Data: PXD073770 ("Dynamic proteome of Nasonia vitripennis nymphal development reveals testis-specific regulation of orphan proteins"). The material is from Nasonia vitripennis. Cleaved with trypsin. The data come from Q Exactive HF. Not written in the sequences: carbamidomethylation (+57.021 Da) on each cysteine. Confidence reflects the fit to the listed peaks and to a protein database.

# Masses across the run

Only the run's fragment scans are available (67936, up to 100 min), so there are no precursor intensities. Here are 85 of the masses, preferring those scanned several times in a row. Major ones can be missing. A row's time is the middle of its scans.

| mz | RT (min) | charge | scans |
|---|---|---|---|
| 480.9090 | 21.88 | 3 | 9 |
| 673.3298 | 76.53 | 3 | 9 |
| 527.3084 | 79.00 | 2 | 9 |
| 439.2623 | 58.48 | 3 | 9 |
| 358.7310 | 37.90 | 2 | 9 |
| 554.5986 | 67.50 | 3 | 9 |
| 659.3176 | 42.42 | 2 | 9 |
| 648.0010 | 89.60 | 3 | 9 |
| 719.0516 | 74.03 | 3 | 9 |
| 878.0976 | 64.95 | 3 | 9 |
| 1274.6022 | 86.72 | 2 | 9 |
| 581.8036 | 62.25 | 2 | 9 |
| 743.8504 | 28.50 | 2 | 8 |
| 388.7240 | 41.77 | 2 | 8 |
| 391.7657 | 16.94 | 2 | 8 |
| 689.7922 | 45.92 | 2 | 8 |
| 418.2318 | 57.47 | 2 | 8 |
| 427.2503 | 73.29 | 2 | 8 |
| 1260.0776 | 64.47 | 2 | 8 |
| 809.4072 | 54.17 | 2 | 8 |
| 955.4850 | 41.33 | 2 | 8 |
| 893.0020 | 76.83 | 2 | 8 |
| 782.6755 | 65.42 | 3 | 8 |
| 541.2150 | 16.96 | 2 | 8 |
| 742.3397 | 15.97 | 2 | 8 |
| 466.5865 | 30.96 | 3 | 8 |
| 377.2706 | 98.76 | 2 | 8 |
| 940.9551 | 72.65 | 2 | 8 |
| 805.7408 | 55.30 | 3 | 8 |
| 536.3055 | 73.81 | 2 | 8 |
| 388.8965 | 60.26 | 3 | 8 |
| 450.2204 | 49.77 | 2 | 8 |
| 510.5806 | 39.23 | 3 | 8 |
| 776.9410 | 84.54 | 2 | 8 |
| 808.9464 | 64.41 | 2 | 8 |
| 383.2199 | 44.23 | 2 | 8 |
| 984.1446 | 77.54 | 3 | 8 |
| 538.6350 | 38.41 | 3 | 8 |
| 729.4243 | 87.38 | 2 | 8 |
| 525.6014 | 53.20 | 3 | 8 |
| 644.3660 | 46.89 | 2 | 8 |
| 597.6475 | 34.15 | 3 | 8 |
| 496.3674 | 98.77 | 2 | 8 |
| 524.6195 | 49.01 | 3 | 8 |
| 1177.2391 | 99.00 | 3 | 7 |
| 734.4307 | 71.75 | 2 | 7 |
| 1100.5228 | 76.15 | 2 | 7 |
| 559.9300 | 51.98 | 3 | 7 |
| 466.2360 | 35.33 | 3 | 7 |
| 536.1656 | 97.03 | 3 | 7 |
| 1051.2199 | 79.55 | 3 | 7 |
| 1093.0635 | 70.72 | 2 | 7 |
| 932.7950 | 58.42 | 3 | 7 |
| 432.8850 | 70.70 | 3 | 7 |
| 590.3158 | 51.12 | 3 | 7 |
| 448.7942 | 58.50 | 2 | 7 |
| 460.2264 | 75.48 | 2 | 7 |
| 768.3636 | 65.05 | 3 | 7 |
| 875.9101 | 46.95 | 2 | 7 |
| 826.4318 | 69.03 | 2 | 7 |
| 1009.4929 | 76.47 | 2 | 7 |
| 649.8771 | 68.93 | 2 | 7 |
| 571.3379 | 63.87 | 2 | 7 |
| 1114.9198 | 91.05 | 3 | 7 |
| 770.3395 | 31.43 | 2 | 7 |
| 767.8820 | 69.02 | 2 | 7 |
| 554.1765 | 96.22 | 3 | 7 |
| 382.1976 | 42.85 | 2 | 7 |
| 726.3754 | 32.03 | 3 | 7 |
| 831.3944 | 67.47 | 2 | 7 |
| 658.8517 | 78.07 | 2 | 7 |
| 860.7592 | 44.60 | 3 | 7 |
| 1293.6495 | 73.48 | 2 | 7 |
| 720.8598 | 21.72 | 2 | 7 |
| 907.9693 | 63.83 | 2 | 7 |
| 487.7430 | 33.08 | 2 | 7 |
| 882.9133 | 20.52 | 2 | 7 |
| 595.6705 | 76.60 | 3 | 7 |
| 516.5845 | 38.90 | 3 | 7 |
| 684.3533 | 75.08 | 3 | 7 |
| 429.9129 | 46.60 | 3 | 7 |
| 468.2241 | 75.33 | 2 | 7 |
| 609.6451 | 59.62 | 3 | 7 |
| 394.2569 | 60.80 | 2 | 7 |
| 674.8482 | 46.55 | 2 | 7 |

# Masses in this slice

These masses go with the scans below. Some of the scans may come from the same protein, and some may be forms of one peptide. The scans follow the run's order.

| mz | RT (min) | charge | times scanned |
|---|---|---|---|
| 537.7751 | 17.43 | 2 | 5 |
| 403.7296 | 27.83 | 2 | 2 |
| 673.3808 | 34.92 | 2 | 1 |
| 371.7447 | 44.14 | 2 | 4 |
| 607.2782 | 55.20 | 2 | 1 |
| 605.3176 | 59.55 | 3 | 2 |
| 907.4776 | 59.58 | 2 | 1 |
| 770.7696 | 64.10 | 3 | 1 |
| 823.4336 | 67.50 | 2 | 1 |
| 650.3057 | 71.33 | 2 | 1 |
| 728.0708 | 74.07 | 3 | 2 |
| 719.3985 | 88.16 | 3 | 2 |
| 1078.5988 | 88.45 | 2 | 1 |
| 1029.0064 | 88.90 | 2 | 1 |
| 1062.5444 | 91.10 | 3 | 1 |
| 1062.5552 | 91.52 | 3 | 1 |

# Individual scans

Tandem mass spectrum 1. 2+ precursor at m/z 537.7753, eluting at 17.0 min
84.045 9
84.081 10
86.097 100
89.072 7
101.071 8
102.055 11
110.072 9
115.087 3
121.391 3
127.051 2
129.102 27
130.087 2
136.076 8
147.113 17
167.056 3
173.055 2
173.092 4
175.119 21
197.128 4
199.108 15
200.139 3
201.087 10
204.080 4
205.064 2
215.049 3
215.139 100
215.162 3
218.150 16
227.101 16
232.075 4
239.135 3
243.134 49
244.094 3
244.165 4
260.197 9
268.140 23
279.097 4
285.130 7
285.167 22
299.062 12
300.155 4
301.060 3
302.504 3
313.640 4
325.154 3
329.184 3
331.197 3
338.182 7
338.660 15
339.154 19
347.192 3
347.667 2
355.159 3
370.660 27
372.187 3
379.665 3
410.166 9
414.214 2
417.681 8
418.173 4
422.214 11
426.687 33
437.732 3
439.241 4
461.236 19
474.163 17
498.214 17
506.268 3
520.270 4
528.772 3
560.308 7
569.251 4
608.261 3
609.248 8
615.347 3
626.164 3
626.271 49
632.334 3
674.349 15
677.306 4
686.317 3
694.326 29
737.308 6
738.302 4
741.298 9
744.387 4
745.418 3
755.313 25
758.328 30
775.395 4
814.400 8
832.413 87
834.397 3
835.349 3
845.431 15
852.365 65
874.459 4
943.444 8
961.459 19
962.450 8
Ranked matches: {"LEGTNVNEAK": "firm, 99%"}
Protein: Succinate--CoA ligase [GDP-forming] subunit beta, mitochondrial (100123453, A0A7M7QLG8)
What each peak is: {"147.113": "y1", "218.150": "y2", "347.192": "y3", "461.236": "y4", "560.308": "y5", "674.349": "y6", "775.395": "y7", "832.413": "y8", "961.459": "y9", "243.134": "b2", "300.155": "b3", "129.102": "y1-H2O", "130.087": "y1-NH3", "200.139": "y2-H2O", "329.184": "y3-H2O", "814.400": "y8-H2O", "943.444": "y9-H2O", "215.139": "a2", "528.772": "precursor-H2O++", "372.187": "int GTNV", "84.045": "imm. E-H2O", "84.081": "imm. K-NH3", "86.097": "imm. L/I", "102.055": "imm. E"}
Likely co-fragmented peptide: QRPGM(ox)GDPEQCYR/3 at m/z 537.23, with y1 175.119, b2 285.167, y2 338.182, b4 439.241, y3 498.214, y4 626.271, y5 755.313, b7 758.328, y6 852.365

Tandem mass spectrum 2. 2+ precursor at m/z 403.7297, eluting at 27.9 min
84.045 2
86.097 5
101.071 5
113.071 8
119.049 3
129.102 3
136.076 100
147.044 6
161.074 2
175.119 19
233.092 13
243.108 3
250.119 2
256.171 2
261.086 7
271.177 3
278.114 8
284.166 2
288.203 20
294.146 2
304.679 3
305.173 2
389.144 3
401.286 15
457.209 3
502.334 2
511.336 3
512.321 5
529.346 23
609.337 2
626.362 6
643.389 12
Ranked matches: no reliable match

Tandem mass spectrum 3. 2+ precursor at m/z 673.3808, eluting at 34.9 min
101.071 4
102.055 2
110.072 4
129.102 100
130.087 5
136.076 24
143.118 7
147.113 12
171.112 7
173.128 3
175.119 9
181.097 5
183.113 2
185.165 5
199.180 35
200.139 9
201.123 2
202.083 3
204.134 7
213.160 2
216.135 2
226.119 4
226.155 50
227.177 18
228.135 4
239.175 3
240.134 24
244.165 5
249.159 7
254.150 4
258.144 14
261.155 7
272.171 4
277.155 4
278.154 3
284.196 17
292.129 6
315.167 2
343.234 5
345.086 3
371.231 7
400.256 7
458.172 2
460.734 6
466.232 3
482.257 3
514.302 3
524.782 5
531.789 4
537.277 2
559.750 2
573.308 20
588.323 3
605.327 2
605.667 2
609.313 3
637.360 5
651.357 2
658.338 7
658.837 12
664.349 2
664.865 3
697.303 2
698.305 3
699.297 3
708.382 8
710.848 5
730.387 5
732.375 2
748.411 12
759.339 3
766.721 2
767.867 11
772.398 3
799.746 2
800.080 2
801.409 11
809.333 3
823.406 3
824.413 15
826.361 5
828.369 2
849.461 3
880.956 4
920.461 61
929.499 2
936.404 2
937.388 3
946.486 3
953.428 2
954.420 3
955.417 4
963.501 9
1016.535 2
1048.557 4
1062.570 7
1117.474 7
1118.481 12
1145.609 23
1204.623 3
Ranked matches: {"GIIVNTPHNPVGK": "firm, 99%"}
Protein: Aminotransferase class I/classII large domain-containing protein (A0A7M7Q0M7)
What each peak is: {"147.113": "y1", "204.134": "y2", "400.256": "y4", "514.302": "y5", "651.357": "y6", "748.411": "y7", "849.461": "y8", "963.501": "y9", "482.257": "y9++", "1062.570": "y10", "531.789": "y10++", "588.323": "y11++", "171.112": "b2", "284.196": "b3", "129.102": "y1-H2O", "130.087": "y1-NH3", "946.486": "y9-NH3", "143.118": "a2", "664.865": "precursor-NH3++", "110.072": "imm. H"}
Likely co-fragmented peptide: GSLIINSESTSKPESNINK/3 at m/z 673.35, with b3 258.144, y2 261.155, b4 371.231, y7 801.409, y9 1016.535, y11 1204.623

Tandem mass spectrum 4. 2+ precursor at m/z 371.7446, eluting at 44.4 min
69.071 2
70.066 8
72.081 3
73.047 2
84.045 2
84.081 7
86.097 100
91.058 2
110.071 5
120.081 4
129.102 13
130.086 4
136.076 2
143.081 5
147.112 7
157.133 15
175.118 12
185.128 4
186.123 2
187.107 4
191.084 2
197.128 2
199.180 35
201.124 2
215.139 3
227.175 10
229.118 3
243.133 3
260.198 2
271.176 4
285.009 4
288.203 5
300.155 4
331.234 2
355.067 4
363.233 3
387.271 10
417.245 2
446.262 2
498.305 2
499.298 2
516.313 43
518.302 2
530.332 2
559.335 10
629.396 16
Ranked matches: {"LINAIAK": "tentative, 45%"}
Protein: Aminotransferase class I/classII large domain-containing protein (A0A7M7Q0M7), if the peptide is right
What each peak is: {"147.112": "y1", "331.234": "y3", "516.313": "y5", "629.396": "y6", "227.175": "b2", "129.102": "y1-H2O", "130.086": "y1-NH3", "201.124": "y2-NH3", "199.180": "a2", "363.233": "precursor-NH3++", "157.133": "int AI-CO", "185.128": "int AI", "84.081": "imm. K-NH3", "86.097": "imm. L/I"}

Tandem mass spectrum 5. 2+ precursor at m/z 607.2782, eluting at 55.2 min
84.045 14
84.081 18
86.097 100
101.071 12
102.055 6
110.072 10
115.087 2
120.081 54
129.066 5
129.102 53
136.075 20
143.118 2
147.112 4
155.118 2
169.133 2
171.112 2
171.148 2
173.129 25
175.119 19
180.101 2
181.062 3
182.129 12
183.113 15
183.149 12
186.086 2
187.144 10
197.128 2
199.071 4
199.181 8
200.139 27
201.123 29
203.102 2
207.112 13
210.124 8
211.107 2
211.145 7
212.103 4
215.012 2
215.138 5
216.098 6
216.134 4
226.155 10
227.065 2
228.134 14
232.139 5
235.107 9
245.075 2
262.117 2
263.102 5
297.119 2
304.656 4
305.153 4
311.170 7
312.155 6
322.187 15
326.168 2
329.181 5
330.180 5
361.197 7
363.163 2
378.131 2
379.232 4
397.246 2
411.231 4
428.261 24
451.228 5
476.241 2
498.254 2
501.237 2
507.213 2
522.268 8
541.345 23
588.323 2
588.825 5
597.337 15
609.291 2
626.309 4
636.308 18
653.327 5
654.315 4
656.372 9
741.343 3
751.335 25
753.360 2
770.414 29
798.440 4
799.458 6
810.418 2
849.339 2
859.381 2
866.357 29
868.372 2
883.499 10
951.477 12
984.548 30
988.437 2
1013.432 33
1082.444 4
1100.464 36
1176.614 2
Ranked matches: {"ISFDDNAEFR": "firm, 99%"}
Protein: Succinate--CoA ligase [GDP-forming] subunit beta, mitochondrial (100123453, A0A7M7QLG8)
What each peak is: {"175.119": "y1", "322.187": "y2", "451.228": "y3", "522.268": "y4", "636.308": "y5", "751.335": "y6", "866.357": "y7", "1013.432": "y8", "507.213": "y8++", "1100.464": "y9", "201.123": "b2", "849.339": "y7-NH3", "1082.444": "y9-H2O", "183.113": "b2-H2O", "330.180": "b3-H2O", "173.129": "a2", "186.086": "int NA", "207.112": "int SF-CO", "235.107": "int SF", "263.102": "int FD", "378.131": "int FDD", "84.045": "imm. E-H2O", "86.097": "imm. L/I", "102.055": "imm. E", "120.081": "imm. F"}
Likely co-fragmented peptide: QVTINDLPVGR/2 at m/z 606.34, with b2 228.134, y2 232.139, b3 329.181, y4 428.261, y5 541.345, y6 656.372, y7 770.414, y8 883.499, y9 984.548

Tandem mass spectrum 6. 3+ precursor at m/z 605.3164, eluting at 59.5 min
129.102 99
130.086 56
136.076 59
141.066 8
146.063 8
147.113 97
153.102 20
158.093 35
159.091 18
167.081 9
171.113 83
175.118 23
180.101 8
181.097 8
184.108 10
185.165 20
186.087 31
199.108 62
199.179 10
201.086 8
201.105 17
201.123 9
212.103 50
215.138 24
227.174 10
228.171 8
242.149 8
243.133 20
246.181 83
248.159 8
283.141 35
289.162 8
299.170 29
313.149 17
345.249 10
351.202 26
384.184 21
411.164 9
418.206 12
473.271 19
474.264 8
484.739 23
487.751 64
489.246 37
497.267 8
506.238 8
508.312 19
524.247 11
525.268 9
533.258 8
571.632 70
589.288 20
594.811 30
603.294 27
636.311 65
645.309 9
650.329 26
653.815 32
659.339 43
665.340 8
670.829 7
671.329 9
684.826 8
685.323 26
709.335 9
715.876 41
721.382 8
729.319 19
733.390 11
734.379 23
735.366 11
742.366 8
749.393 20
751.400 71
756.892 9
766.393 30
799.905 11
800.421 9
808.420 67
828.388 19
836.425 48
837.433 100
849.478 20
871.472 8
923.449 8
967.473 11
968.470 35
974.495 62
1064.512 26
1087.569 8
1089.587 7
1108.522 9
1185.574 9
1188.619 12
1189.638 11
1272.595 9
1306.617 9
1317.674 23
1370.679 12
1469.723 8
Ranked matches: {"TPNALETLHAEEYVVK": "firm, 99%"}
Protein: Succinate--CoA ligase [GDP-forming] subunit beta, mitochondrial (100123453, A0A7M7QLG8)
What each peak is: {"147.113": "y1", "246.181": "y2", "345.249": "y3", "508.312": "y4", "766.393": "y6", "837.433": "y7", "974.495": "y8", "487.751": "y8++", "1087.569": "y9", "1188.619": "y10", "594.811": "y10++", "1317.674": "y11", "659.339": "y11++", "715.876": "y12++", "751.400": "y13++", "808.420": "y14++", "571.632": "y15+++", "199.108": "b2", "313.149": "b3", "384.184": "b4", "497.267": "b5", "589.288": "b11++", "1306.617": "b12", "653.815": "b12++", "129.102": "y1-H2O", "130.086": "y1-NH3", "228.171": "y2-H2O", "650.329": "y11-H2O++", "799.905": "y14-NH3++", "181.097": "b2-H2O", "645.309": "b12-NH3++", "171.113": "a2", "158.093": "int NA-CO", "184.108": "int PN-CO", "186.087": "int NA", "201.086": "int AE", "212.103": "int PN", "215.138": "int TL", "243.133": "int LE", "283.141": "int PNA", "299.170": "int NAL", "525.268": "int PNALE", "136.076": "imm. Y"}

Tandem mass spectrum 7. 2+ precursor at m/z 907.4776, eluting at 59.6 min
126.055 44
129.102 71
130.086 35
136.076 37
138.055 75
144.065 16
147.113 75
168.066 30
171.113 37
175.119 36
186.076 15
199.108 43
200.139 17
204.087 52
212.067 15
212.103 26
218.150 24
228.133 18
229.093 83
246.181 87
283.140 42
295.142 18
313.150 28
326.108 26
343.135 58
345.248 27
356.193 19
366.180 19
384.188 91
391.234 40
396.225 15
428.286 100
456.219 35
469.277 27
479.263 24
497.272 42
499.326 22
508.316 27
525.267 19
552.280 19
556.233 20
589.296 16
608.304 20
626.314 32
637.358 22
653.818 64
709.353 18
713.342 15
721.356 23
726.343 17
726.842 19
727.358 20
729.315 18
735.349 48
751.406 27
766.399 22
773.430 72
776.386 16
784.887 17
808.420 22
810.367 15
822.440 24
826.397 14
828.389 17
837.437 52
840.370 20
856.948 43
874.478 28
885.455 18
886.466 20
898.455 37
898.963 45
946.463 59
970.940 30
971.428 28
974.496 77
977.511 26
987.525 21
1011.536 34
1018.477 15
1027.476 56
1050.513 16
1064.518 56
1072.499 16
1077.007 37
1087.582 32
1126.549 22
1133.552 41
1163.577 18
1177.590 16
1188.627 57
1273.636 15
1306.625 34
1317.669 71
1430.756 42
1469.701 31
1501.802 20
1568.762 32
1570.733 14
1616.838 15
The same neutral mass as scan 6, in a different charge state and at about the same time. Shared peaks include that scan's y6, y7, y8, y9, y10, y11, y13++ and y14++.
Ranked matches: {"TPNALETLHAEEYVVK": "good, 90%"}
Protein: Succinate--CoA ligase [GDP-forming] subunit beta, mitochondrial (100123453, A0A7M7QLG8)
What each peak is: {"147.113": "y1", "246.181": "y2", "345.248": "y3", "508.316": "y4", "637.358": "y5", "766.399": "y6", "837.437": "y7", "974.496": "y8", "1087.582": "y9", "1188.627": "y10", "1317.669": "y11", "1430.756": "y12", "1501.802": "y13", "751.406": "y13++", "808.420": "y14++", "856.948": "y15++", "199.108": "b2", "313.150": "b3", "384.188": "b4", "497.272": "b5", "626.314": "b6", "727.358": "b7", "977.511": "b9", "1177.590": "b11", "589.296": "b11++", "1306.625": "b12", "653.818": "b12++", "1469.701": "b13", "735.349": "b13++", "1568.762": "b14", "784.887": "b14++", "129.102": "y1-H2O", "130.086": "y1-NH3", "295.142": "b3-H2O", "366.180": "b4-H2O", "479.263": "b5-H2O", "608.304": "b6-H2O", "709.353": "b7-H2O", "822.440": "b8-H2O", "726.343": "b13-H2O++", "726.842": "b13-NH3++", "171.113": "a2", "356.193": "a4", "469.277": "a5", "898.963": "precursor-NH3++", "212.103": "int PN", "283.140": "int PNA", "396.225": "int PNAL", "525.267": "int PNALE", "136.076": "imm. Y"}
Likely co-fragmented peptide: NNNILVLCETYNFDHTPTASNKR/3 at m/z 907.77, with y1 175.119, b2 229.093, b3 343.135, b4 456.219, y7 773.430, y8 874.478, y9 1011.536, y11 1273.636

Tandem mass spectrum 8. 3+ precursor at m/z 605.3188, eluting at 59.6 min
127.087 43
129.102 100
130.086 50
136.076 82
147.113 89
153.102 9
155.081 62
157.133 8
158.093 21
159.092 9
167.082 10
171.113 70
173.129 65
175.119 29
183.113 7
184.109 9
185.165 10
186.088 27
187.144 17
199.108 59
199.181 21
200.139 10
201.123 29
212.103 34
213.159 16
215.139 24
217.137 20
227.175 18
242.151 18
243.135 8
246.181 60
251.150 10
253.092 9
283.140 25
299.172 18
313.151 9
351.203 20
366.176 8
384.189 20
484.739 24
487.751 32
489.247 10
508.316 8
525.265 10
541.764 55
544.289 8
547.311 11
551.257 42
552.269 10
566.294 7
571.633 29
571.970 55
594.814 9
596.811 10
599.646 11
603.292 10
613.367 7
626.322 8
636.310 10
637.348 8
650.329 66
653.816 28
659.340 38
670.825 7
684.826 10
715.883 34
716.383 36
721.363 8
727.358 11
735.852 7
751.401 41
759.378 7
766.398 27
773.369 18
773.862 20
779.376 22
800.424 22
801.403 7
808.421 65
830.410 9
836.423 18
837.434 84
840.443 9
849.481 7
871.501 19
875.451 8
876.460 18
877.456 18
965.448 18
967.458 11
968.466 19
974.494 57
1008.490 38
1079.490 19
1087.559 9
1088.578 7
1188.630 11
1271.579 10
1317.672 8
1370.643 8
The same neutral mass as scan 7, in a different charge state and at about the same time. The peaks in common include scan 7's y6, y7, y8, y9, y10, y11, y13++ and y14++.
Ranked matches: {"TPNALETLHAEEYVVK": "firm, 99%"}
Protein: Succinate--CoA ligase [GDP-forming] subunit beta, mitochondrial (100123453, A0A7M7QLG8)
What each peak is: {"147.113": "y1", "246.181": "y2", "173.129": "y3++", "508.316": "y4", "637.348": "y5", "766.398": "y6", "837.434": "y7", "974.494": "y8", "487.751": "y8++", "1087.559": "y9", "544.289": "y9++", "1188.630": "y10", "594.814": "y10++", "1317.672": "y11", "659.340": "y11++", "715.883": "y12++", "751.401": "y13++", "808.421": "y14++", "571.633": "y15+++", "199.108": "b2", "313.151": "b3", "384.189": "b4", "626.322": "b6", "727.358": "b7", "840.443": "b8", "489.247": "b9++", "653.816": "b12++", "129.102": "y1-H2O", "130.086": "y1-NH3", "650.329": "y11-H2O++", "366.176": "b4-H2O", "171.113": "a2", "599.646": "precursor-NH3+++", "158.093": "int NA-CO", "184.109": "int PN-CO", "186.088": "int NA", "187.144": "int TL-CO", "212.103": "int PN", "215.139": "int TL", "243.135": "int LE", "251.150": "int LH", "283.140": "int PNA", "299.172": "int NAL", "525.265": "int PNALE", "136.076": "imm. Y", "571.970": "y15+++ isotope", "716.383": "y12++ isotope"}

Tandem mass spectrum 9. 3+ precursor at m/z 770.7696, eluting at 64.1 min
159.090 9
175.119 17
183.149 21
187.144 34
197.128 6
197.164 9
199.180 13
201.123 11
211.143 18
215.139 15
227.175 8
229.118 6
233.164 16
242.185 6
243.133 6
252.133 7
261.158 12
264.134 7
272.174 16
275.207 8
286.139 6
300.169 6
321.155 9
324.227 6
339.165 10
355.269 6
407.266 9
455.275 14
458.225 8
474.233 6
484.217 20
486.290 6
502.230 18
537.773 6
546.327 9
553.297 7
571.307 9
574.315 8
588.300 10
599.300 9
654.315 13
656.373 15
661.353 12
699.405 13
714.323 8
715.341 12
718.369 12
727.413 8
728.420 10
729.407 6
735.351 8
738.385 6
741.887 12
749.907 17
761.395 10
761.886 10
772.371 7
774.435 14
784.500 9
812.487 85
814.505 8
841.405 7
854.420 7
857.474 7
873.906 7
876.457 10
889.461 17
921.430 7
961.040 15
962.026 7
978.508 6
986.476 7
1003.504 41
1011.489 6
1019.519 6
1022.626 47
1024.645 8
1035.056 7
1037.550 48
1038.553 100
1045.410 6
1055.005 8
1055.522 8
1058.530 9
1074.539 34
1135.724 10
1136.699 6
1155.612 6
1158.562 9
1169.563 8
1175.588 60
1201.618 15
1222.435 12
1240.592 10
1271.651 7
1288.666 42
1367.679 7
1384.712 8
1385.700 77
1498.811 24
Ranked matches: {"KIIAESGLPILTANDLDEAAKK": "firm, 99%"}
Protein: Succinate--CoA ligase [GDP-forming] subunit beta, mitochondrial (100123453, A0A7M7QLG8)
What each peak is: {"275.207": "y2", "546.327": "y5", "661.353": "y6", "774.435": "y7", "889.461": "y8", "1003.504": "y9", "1074.539": "y10", "537.773": "y10++", "1175.588": "y11", "588.300": "y11++", "1288.666": "y12", "1498.811": "y14", "749.907": "y14++", "978.508": "y19++", "1035.056": "y20++", "242.185": "b2", "355.269": "b3", "699.405": "b7", "812.487": "b8", "455.275": "b9++", "1022.626": "b10", "1135.724": "b11", "986.476": "y9-NH3", "1158.562": "y11-NH3", "1271.651": "y12-NH3", "1384.712": "y13-NH3", "324.227": "int LPI"}
Likely co-fragmented peptide: GPPSYPLLDTYSTK/2 at m/z 769.89, with b3 252.133, b4 339.165, b5 502.230, y5 599.300, y9 1037.550

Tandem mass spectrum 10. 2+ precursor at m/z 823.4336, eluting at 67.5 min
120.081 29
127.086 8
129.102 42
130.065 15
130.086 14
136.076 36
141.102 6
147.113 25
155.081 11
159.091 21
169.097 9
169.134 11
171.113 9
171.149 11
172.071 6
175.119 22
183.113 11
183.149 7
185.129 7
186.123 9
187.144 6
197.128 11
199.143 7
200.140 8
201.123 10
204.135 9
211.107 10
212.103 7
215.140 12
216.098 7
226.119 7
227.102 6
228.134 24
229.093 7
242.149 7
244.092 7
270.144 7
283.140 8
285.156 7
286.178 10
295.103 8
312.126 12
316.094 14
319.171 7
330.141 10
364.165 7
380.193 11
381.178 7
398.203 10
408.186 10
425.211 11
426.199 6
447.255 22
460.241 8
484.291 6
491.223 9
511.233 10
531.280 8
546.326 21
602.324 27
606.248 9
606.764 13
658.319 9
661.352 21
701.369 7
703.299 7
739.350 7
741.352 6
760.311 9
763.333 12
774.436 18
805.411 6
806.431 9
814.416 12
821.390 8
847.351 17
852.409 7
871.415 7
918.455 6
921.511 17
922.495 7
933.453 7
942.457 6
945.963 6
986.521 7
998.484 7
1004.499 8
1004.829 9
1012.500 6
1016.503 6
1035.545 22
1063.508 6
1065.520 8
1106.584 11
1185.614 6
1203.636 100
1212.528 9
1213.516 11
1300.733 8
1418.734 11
Ranked matches: {"LNGGTPANFLDVGGSVK": "firm, 99%"}
Protein: Succinate--CoA ligase [GDP-forming] subunit beta, mitochondrial (100123453, A0A7M7QLG8)
What each peak is: {"147.113": "y1", "447.255": "y5", "546.326": "y6", "661.352": "y7", "774.436": "y8", "921.511": "y9", "1035.545": "y10", "1106.584": "y11", "1203.636": "y12", "602.324": "y12++", "1418.734": "y15", "228.134": "b2", "285.156": "b3", "129.102": "y1-H2O", "130.086": "y1-NH3", "1185.614": "y12-H2O", "211.107": "b2-NH3", "425.211": "b5-H2O", "426.199": "b5-NH3", "200.140": "a2", "216.098": "int GGT", "229.093": "int NGG", "270.144": "int TPA", "283.140": "int PAN", "330.141": "int NGGT", "658.319": "int PANFLD", "120.081": "imm. F"}

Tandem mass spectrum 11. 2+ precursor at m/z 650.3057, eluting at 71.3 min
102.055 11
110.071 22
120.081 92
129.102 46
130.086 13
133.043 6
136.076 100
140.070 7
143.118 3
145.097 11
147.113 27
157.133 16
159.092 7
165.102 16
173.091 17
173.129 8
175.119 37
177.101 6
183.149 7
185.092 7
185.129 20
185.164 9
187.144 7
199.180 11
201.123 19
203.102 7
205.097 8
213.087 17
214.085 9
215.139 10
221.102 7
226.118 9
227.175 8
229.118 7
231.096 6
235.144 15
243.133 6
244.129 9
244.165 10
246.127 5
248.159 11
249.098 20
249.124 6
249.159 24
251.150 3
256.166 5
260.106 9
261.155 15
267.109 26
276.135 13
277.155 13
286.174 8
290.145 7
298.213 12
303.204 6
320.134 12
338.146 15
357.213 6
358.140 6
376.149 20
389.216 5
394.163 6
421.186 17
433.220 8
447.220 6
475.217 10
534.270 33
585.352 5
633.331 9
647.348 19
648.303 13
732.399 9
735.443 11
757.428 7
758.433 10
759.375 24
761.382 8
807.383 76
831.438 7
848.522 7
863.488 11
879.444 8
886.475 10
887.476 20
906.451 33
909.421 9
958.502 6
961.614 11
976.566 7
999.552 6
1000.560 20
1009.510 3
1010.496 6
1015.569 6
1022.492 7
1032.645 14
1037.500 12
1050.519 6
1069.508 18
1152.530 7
Ranked matches: {"ETYVCILMDR": "firm, 99%"}
Protein: Succinate--CoA ligase [GDP-forming] subunit beta, mitochondrial (100123453, A0A7M7QLG8)
What each peak is: {"175.119": "y1", "290.145": "y2", "421.186": "y3", "534.270": "y4", "647.348": "y5", "807.383": "y6", "906.451": "y7", "1069.508": "y8", "231.096": "b2", "394.163": "b3", "213.087": "b2-H2O", "376.149": "b3-H2O", "475.217": "b4-H2O", "102.055": "a1", "203.102": "a2", "133.043": "imm. C(cam)", "136.076": "imm. Y"}

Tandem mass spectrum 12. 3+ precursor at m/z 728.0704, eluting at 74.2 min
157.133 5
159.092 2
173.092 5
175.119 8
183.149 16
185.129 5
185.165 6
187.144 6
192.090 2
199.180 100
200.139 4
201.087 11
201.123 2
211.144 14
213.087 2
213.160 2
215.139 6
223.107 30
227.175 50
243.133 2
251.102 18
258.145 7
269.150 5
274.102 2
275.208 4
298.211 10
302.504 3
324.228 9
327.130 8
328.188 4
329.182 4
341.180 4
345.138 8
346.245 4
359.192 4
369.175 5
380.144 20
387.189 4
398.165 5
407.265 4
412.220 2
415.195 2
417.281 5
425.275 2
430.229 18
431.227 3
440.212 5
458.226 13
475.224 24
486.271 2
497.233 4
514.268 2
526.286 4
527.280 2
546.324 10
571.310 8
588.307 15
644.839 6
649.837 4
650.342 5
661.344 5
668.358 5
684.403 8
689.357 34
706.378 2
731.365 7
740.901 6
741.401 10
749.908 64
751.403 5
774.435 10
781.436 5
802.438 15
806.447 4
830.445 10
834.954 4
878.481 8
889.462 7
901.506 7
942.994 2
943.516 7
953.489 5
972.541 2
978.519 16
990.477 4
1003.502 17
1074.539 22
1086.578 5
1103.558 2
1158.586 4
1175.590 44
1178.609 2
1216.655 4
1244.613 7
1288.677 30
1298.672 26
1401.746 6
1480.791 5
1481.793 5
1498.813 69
Against scan 9, this peptide measures about 128.10 Da lighter. Shared peaks include scan 9's y9, y10, y11, y11++, y12, y14, y14++ and y19++. Moved by the same mass: that scan's b3 to 227.175 (b2 here), b7 to 571.310 (b6 here).
Ranked matches: {"IIAESGLPILTANDLDEAAKK": "firm, 99%"}
Protein: Succinate--CoA ligase [GDP-forming] subunit beta, mitochondrial (100123453, A0A7M7QLG8)
What each peak is: {"275.208": "y2", "346.245": "y3", "417.281": "y4", "546.324": "y5", "661.344": "y6", "774.435": "y7", "889.462": "y8", "1003.502": "y9", "1074.539": "y10", "1175.590": "y11", "588.307": "y11++", "1288.677": "y12", "644.839": "y12++", "1401.746": "y13", "1498.813": "y14", "749.908": "y14++", "806.447": "y15++", "834.954": "y16++", "878.481": "y17++", "942.994": "y18++", "978.519": "y19++", "227.175": "b2", "298.211": "b3", "571.310": "b6", "781.436": "b8", "1480.791": "y14-H2O", "1481.793": "y14-NH3", "740.901": "y14-H2O++", "741.401": "y14-NH3++", "199.180": "a2", "157.133": "int IA-CO", "173.092": "int TA", "183.149": "int LP-CO", "185.129": "int IA", "187.144": "int LT-CO", "200.139": "int AK", "201.087": "int AE", "211.144": "int LP", "215.139": "int LT", "258.145": "int SGL", "274.102": "int ESG", "324.228": "int LPI", "345.138": "int AESG", "387.189": "int ESGL", "425.275": "int PILT"}
Likely co-fragmented peptide: LVDWIVNNINEK/2 at m/z 728.89, with b2 213.160, b3 328.188, b4 514.268, y6 731.365, y8 943.516

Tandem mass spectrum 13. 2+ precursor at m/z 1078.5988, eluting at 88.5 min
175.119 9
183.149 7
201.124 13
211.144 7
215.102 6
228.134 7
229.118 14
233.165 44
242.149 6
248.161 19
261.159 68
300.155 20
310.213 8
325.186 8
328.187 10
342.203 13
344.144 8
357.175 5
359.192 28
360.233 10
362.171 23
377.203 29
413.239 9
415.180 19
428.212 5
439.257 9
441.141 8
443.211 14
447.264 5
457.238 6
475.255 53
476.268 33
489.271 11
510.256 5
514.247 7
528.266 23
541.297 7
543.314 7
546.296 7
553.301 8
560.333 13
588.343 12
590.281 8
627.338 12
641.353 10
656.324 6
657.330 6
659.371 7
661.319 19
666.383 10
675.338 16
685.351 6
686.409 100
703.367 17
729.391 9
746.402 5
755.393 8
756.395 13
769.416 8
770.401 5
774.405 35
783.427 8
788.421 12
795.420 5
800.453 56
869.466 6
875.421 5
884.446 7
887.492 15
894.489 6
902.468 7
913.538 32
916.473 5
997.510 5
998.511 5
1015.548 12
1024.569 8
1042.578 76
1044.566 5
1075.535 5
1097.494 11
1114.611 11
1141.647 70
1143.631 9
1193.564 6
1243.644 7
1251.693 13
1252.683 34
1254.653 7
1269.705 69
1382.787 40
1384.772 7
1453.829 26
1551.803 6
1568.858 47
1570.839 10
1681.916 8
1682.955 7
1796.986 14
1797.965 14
Ranked matches: {"LFVDIDALQVEINPLVETK": "firm, 99%"}
Protein: Succinate--CoA ligase [GDP-forming] subunit beta, mitochondrial (100123453, A0A7M7QLG8)
What each peak is: {"248.161": "y2", "377.203": "y3", "476.268": "y4", "686.409": "y6", "800.453": "y7", "913.538": "y8", "1042.578": "y9", "1141.647": "y10", "1269.705": "y11", "1382.787": "y12", "1453.829": "y13", "1568.858": "y14", "261.159": "b2", "475.255": "b4", "588.343": "b5", "703.367": "b6", "774.405": "b7", "887.492": "b8", "1015.548": "b9", "1114.611": "b10", "359.192": "y3-H2O", "783.427": "y7-NH3", "1024.569": "y9-H2O", "1251.693": "y11-H2O", "1252.683": "y11-NH3", "685.351": "b6-H2O", "756.395": "b7-H2O", "998.511": "b9-NH3", "233.165": "a2", "447.264": "a4", "183.149": "int PL-CO", "201.124": "int DI-CO", "211.144": "int PL", "215.102": "int VD", "228.134": "int QV", "229.118": "int DI", "242.149": "int LQ", "300.155": "int IDA", "310.213": "int PLV", "325.186": "int INP", "328.187": "int VDI", "342.203": "int VEI", "344.144": "int DID", "357.175": "int QVE", "362.171": "int FVD", "413.239": "int IDAL", "415.180": "int DIDA", "428.212": "int DALQ", "439.257": "int PLVE", "443.211": "int VDID"}

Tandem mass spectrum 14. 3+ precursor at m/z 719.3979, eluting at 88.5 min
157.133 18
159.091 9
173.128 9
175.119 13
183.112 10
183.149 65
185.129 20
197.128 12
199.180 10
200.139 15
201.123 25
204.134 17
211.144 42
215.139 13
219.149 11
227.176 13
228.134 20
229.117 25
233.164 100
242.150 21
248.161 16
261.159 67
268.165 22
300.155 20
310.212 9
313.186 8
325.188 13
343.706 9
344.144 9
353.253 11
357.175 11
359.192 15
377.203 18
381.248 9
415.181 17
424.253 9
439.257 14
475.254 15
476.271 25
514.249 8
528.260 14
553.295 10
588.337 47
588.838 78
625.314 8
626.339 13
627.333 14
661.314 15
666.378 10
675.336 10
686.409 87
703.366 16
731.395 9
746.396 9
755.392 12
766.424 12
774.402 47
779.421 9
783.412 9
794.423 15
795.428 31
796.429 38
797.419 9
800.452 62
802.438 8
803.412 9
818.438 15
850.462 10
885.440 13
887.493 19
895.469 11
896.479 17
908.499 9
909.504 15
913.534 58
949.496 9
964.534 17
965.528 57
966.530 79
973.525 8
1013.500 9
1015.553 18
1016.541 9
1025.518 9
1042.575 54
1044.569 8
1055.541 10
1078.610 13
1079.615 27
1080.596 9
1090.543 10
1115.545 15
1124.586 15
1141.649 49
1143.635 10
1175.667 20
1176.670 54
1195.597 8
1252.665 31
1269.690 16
Same neutral mass as scan 13, at another charge and at about the same time. Shared peaks include scan 13's y3, y4, y6, y7, y8, y9, y10 and y11.
Ranked matches: {"LFVDIDALQVEINPLVETK": "firm, 99%"}
Protein: Succinate--CoA ligase [GDP-forming] subunit beta, mitochondrial (100123453, A0A7M7QLG8)
What each peak is: {"248.161": "y2", "377.203": "y3", "476.271": "y4", "686.409": "y6", "343.706": "y6++", "800.452": "y7", "913.534": "y8", "1042.575": "y9", "1141.649": "y10", "1269.690": "y11", "261.159": "b2", "475.254": "b4", "588.337": "b5", "703.366": "b6", "774.402": "b7", "887.493": "b8", "1015.553": "b9", "359.192": "y3-H2O", "1252.665": "y11-NH3", "233.164": "a2", "300.155": "int IDA", "310.212": "int PLV", "313.186": "int ALQ", "325.188": "int INP", "344.144": "int DID", "357.175": "int QVE", "415.181": "int DIDA", "424.253": "int NPLV", "439.257": "int PLVE"}

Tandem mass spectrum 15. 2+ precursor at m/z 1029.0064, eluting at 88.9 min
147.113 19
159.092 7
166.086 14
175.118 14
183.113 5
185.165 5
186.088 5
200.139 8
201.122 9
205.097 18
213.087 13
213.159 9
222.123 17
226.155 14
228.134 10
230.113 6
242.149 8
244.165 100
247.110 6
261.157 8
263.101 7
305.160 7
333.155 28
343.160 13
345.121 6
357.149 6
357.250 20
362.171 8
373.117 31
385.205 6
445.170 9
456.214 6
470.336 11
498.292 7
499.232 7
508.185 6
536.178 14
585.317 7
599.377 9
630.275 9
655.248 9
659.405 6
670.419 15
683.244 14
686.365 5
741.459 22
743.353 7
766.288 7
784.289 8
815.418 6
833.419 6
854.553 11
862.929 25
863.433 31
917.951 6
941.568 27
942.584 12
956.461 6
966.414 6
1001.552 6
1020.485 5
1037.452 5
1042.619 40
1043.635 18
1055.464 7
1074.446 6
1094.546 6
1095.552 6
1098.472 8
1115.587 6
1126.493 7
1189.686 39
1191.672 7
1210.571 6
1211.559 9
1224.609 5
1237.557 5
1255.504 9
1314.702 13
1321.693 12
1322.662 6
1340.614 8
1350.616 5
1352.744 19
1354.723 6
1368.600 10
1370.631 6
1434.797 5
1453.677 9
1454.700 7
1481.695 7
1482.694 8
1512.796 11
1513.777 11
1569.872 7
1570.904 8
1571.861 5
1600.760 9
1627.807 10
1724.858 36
Ranked matches: {"FGQPDCYFTSLAAELLPK": "firm, 99%"}
Protein: Aminotransferase class I/classII large domain-containing protein (A0A7M7Q0M7)
What each peak is: {"147.113": "y1", "244.165": "y2", "357.250": "y3", "470.336": "y4", "599.377": "y5", "670.419": "y6", "741.459": "y7", "941.568": "y9", "1042.619": "y10", "1189.686": "y11", "1352.744": "y12", "1512.796": "y13", "1627.807": "y14", "1724.858": "y15", "862.929": "y15++", "205.097": "b2", "333.155": "b3", "226.155": "y2-H2O", "917.951": "y16-H2O++", "305.160": "a3", "1020.485": "precursor-NH3++", "183.113": "int SL-H2O", "186.088": "int GQ", "201.122": "int SL", "213.087": "int PD", "373.117": "int PDC", "536.178": "int PDCY", "863.433": "y15++ isotope"}

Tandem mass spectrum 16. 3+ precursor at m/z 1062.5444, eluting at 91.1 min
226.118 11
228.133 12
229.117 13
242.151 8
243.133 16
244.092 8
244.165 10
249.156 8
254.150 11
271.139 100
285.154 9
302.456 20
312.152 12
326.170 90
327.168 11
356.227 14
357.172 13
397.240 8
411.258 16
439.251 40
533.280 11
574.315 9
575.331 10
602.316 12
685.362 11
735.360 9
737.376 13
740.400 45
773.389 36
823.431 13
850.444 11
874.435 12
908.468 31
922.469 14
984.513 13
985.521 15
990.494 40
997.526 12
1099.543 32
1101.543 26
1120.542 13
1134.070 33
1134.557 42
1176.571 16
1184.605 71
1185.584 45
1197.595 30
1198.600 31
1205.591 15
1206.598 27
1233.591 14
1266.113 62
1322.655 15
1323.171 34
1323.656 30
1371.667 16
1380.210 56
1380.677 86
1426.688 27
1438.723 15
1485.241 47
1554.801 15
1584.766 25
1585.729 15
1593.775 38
Ranked matches: {"TIPLDIYTGIDDEIAKEVAEFLGFKEEK isolated at M+2": "good, 90%"}
Protein: Succinate--CoA ligase [GDP-forming] subunit beta, mitochondrial (100123453, A0A7M7QLG8)
What each peak is: {"533.280": "y4", "737.376": "y6", "850.444": "y7", "997.526": "y8", "1197.595": "y10", "1134.070": "y20++", "1184.605": "y21++", "1266.113": "y22++", "1322.655": "y23++", "1380.210": "y24++", "1485.241": "y26++", "990.494": "y26+++", "1371.667": "y24-NH3++", "985.521": "b18-NH3++", "326.170": "int PLD", "439.251": "int IPLD", "602.316": "int PLDIY", "1198.600": "y10 isotope"}

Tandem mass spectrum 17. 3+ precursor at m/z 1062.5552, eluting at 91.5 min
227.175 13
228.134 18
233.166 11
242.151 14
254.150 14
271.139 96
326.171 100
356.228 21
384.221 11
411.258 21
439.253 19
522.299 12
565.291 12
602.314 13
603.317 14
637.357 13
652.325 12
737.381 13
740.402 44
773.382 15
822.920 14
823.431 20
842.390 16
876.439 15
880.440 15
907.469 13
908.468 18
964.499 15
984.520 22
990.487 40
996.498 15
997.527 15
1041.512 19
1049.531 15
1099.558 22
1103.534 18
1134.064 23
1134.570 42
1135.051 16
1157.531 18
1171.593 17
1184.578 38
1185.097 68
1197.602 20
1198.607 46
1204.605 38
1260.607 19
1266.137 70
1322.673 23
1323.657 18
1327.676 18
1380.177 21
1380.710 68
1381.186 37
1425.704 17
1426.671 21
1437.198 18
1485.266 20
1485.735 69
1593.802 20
Ranked matches: {"TIPLDIYTGIDDEIAKEVAEFLGFKEEK isolated at M+2": "good, 90%"}
Protein: Succinate--CoA ligase [GDP-forming] subunit beta, mitochondrial (100123453, A0A7M7QLG8)
What each peak is: {"737.381": "y6", "997.527": "y8", "1197.602": "y10", "1425.704": "y12", "1134.064": "y20++", "1184.578": "y21++", "1266.137": "y22++", "1322.673": "y23++", "1380.177": "y24++", "1485.266": "y26++", "522.299": "b5-H2O", "1381.186": "b25-H2O++", "1134.570": "y20++ isotope", "1198.607": "y10 isotope"}

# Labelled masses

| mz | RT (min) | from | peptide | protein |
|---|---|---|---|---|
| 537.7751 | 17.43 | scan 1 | LEGTNVNEAK | Succinate--CoA ligase [GDP-forming] subunit beta, mitochondrial (A0A7M7QLG8) |
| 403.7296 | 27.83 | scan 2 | no label | - |
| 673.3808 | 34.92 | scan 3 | GIIVNTPHNPVGK | Aminotransferase class I/classII large domain-containing protein (A0A7M7Q0M7) |
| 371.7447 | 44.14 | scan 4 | LINAIAK (only a guess) | Aminotransferase class I/classII large domain-containing protein (A0A7M7Q0M7), if the peptide is right |
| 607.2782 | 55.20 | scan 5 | ISFDDNAEFR | Succinate--CoA ligase [GDP-forming] subunit beta, mitochondrial (A0A7M7QLG8) |
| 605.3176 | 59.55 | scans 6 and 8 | TPNALETLHAEEYVVK | Succinate--CoA ligase [GDP-forming] subunit beta, mitochondrial (A0A7M7QLG8) |
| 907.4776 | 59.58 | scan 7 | TPNALETLHAEEYVVK | Succinate--CoA ligase [GDP-forming] subunit beta, mitochondrial (A0A7M7QLG8) |
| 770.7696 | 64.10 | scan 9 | KIIAESGLPILTANDLDEAAKK | Succinate--CoA ligase [GDP-forming] subunit beta, mitochondrial (A0A7M7QLG8) |
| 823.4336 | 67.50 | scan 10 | LNGGTPANFLDVGGSVK | Succinate--CoA ligase [GDP-forming] subunit beta, mitochondrial (A0A7M7QLG8) |
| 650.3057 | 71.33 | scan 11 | ETYVCILMDR | Succinate--CoA ligase [GDP-forming] subunit beta, mitochondrial (A0A7M7QLG8) |
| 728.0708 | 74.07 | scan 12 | IIAESGLPILTANDLDEAAKK | Succinate--CoA ligase [GDP-forming] subunit beta, mitochondrial (A0A7M7QLG8) |
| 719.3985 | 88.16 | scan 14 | LFVDIDALQVEINPLVETK | Succinate--CoA ligase [GDP-forming] subunit beta, mitochondrial (A0A7M7QLG8) |
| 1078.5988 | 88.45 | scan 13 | LFVDIDALQVEINPLVETK | Succinate--CoA ligase [GDP-forming] subunit beta, mitochondrial (A0A7M7QLG8) |
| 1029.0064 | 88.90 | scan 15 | FGQPDCYFTSLAAELLPK | Aminotransferase class I/classII large domain-containing protein (A0A7M7Q0M7) |
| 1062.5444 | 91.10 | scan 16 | TIPLDIYTGIDDEIAKEVAEFLGFKEEK isolated at M+2 | Succinate--CoA ligase [GDP-forming] subunit beta, mitochondrial (A0A7M7QLG8) |
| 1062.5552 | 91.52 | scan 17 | TIPLDIYTGIDDEIAKEVAEFLGFKEEK isolated at M+2 | Succinate--CoA ligase [GDP-forming] subunit beta, mitochondrial (A0A7M7QLG8) |

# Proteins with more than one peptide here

- Scans 1, 5, 6, 7, 8, 9, 10, 11, 12, 13, 14, 16 and 17: 9 peptides of Succinate--CoA ligase [GDP-forming] subunit beta, mitochondrial (100123453, A0A7M7QLG8). These scans cover residues 61-76, 144-153, 183-210, 225-243, 254-263, 316-332 and 387-418 of its 441 residues.
- Scans 3 and 15: 2 peptides of Aminotransferase class I/classII large domain-containing protein (A0A7M7Q0M7). These scans cover residues 240-252 and 362-379 of its 484 residues. Scan 4 may belong here too.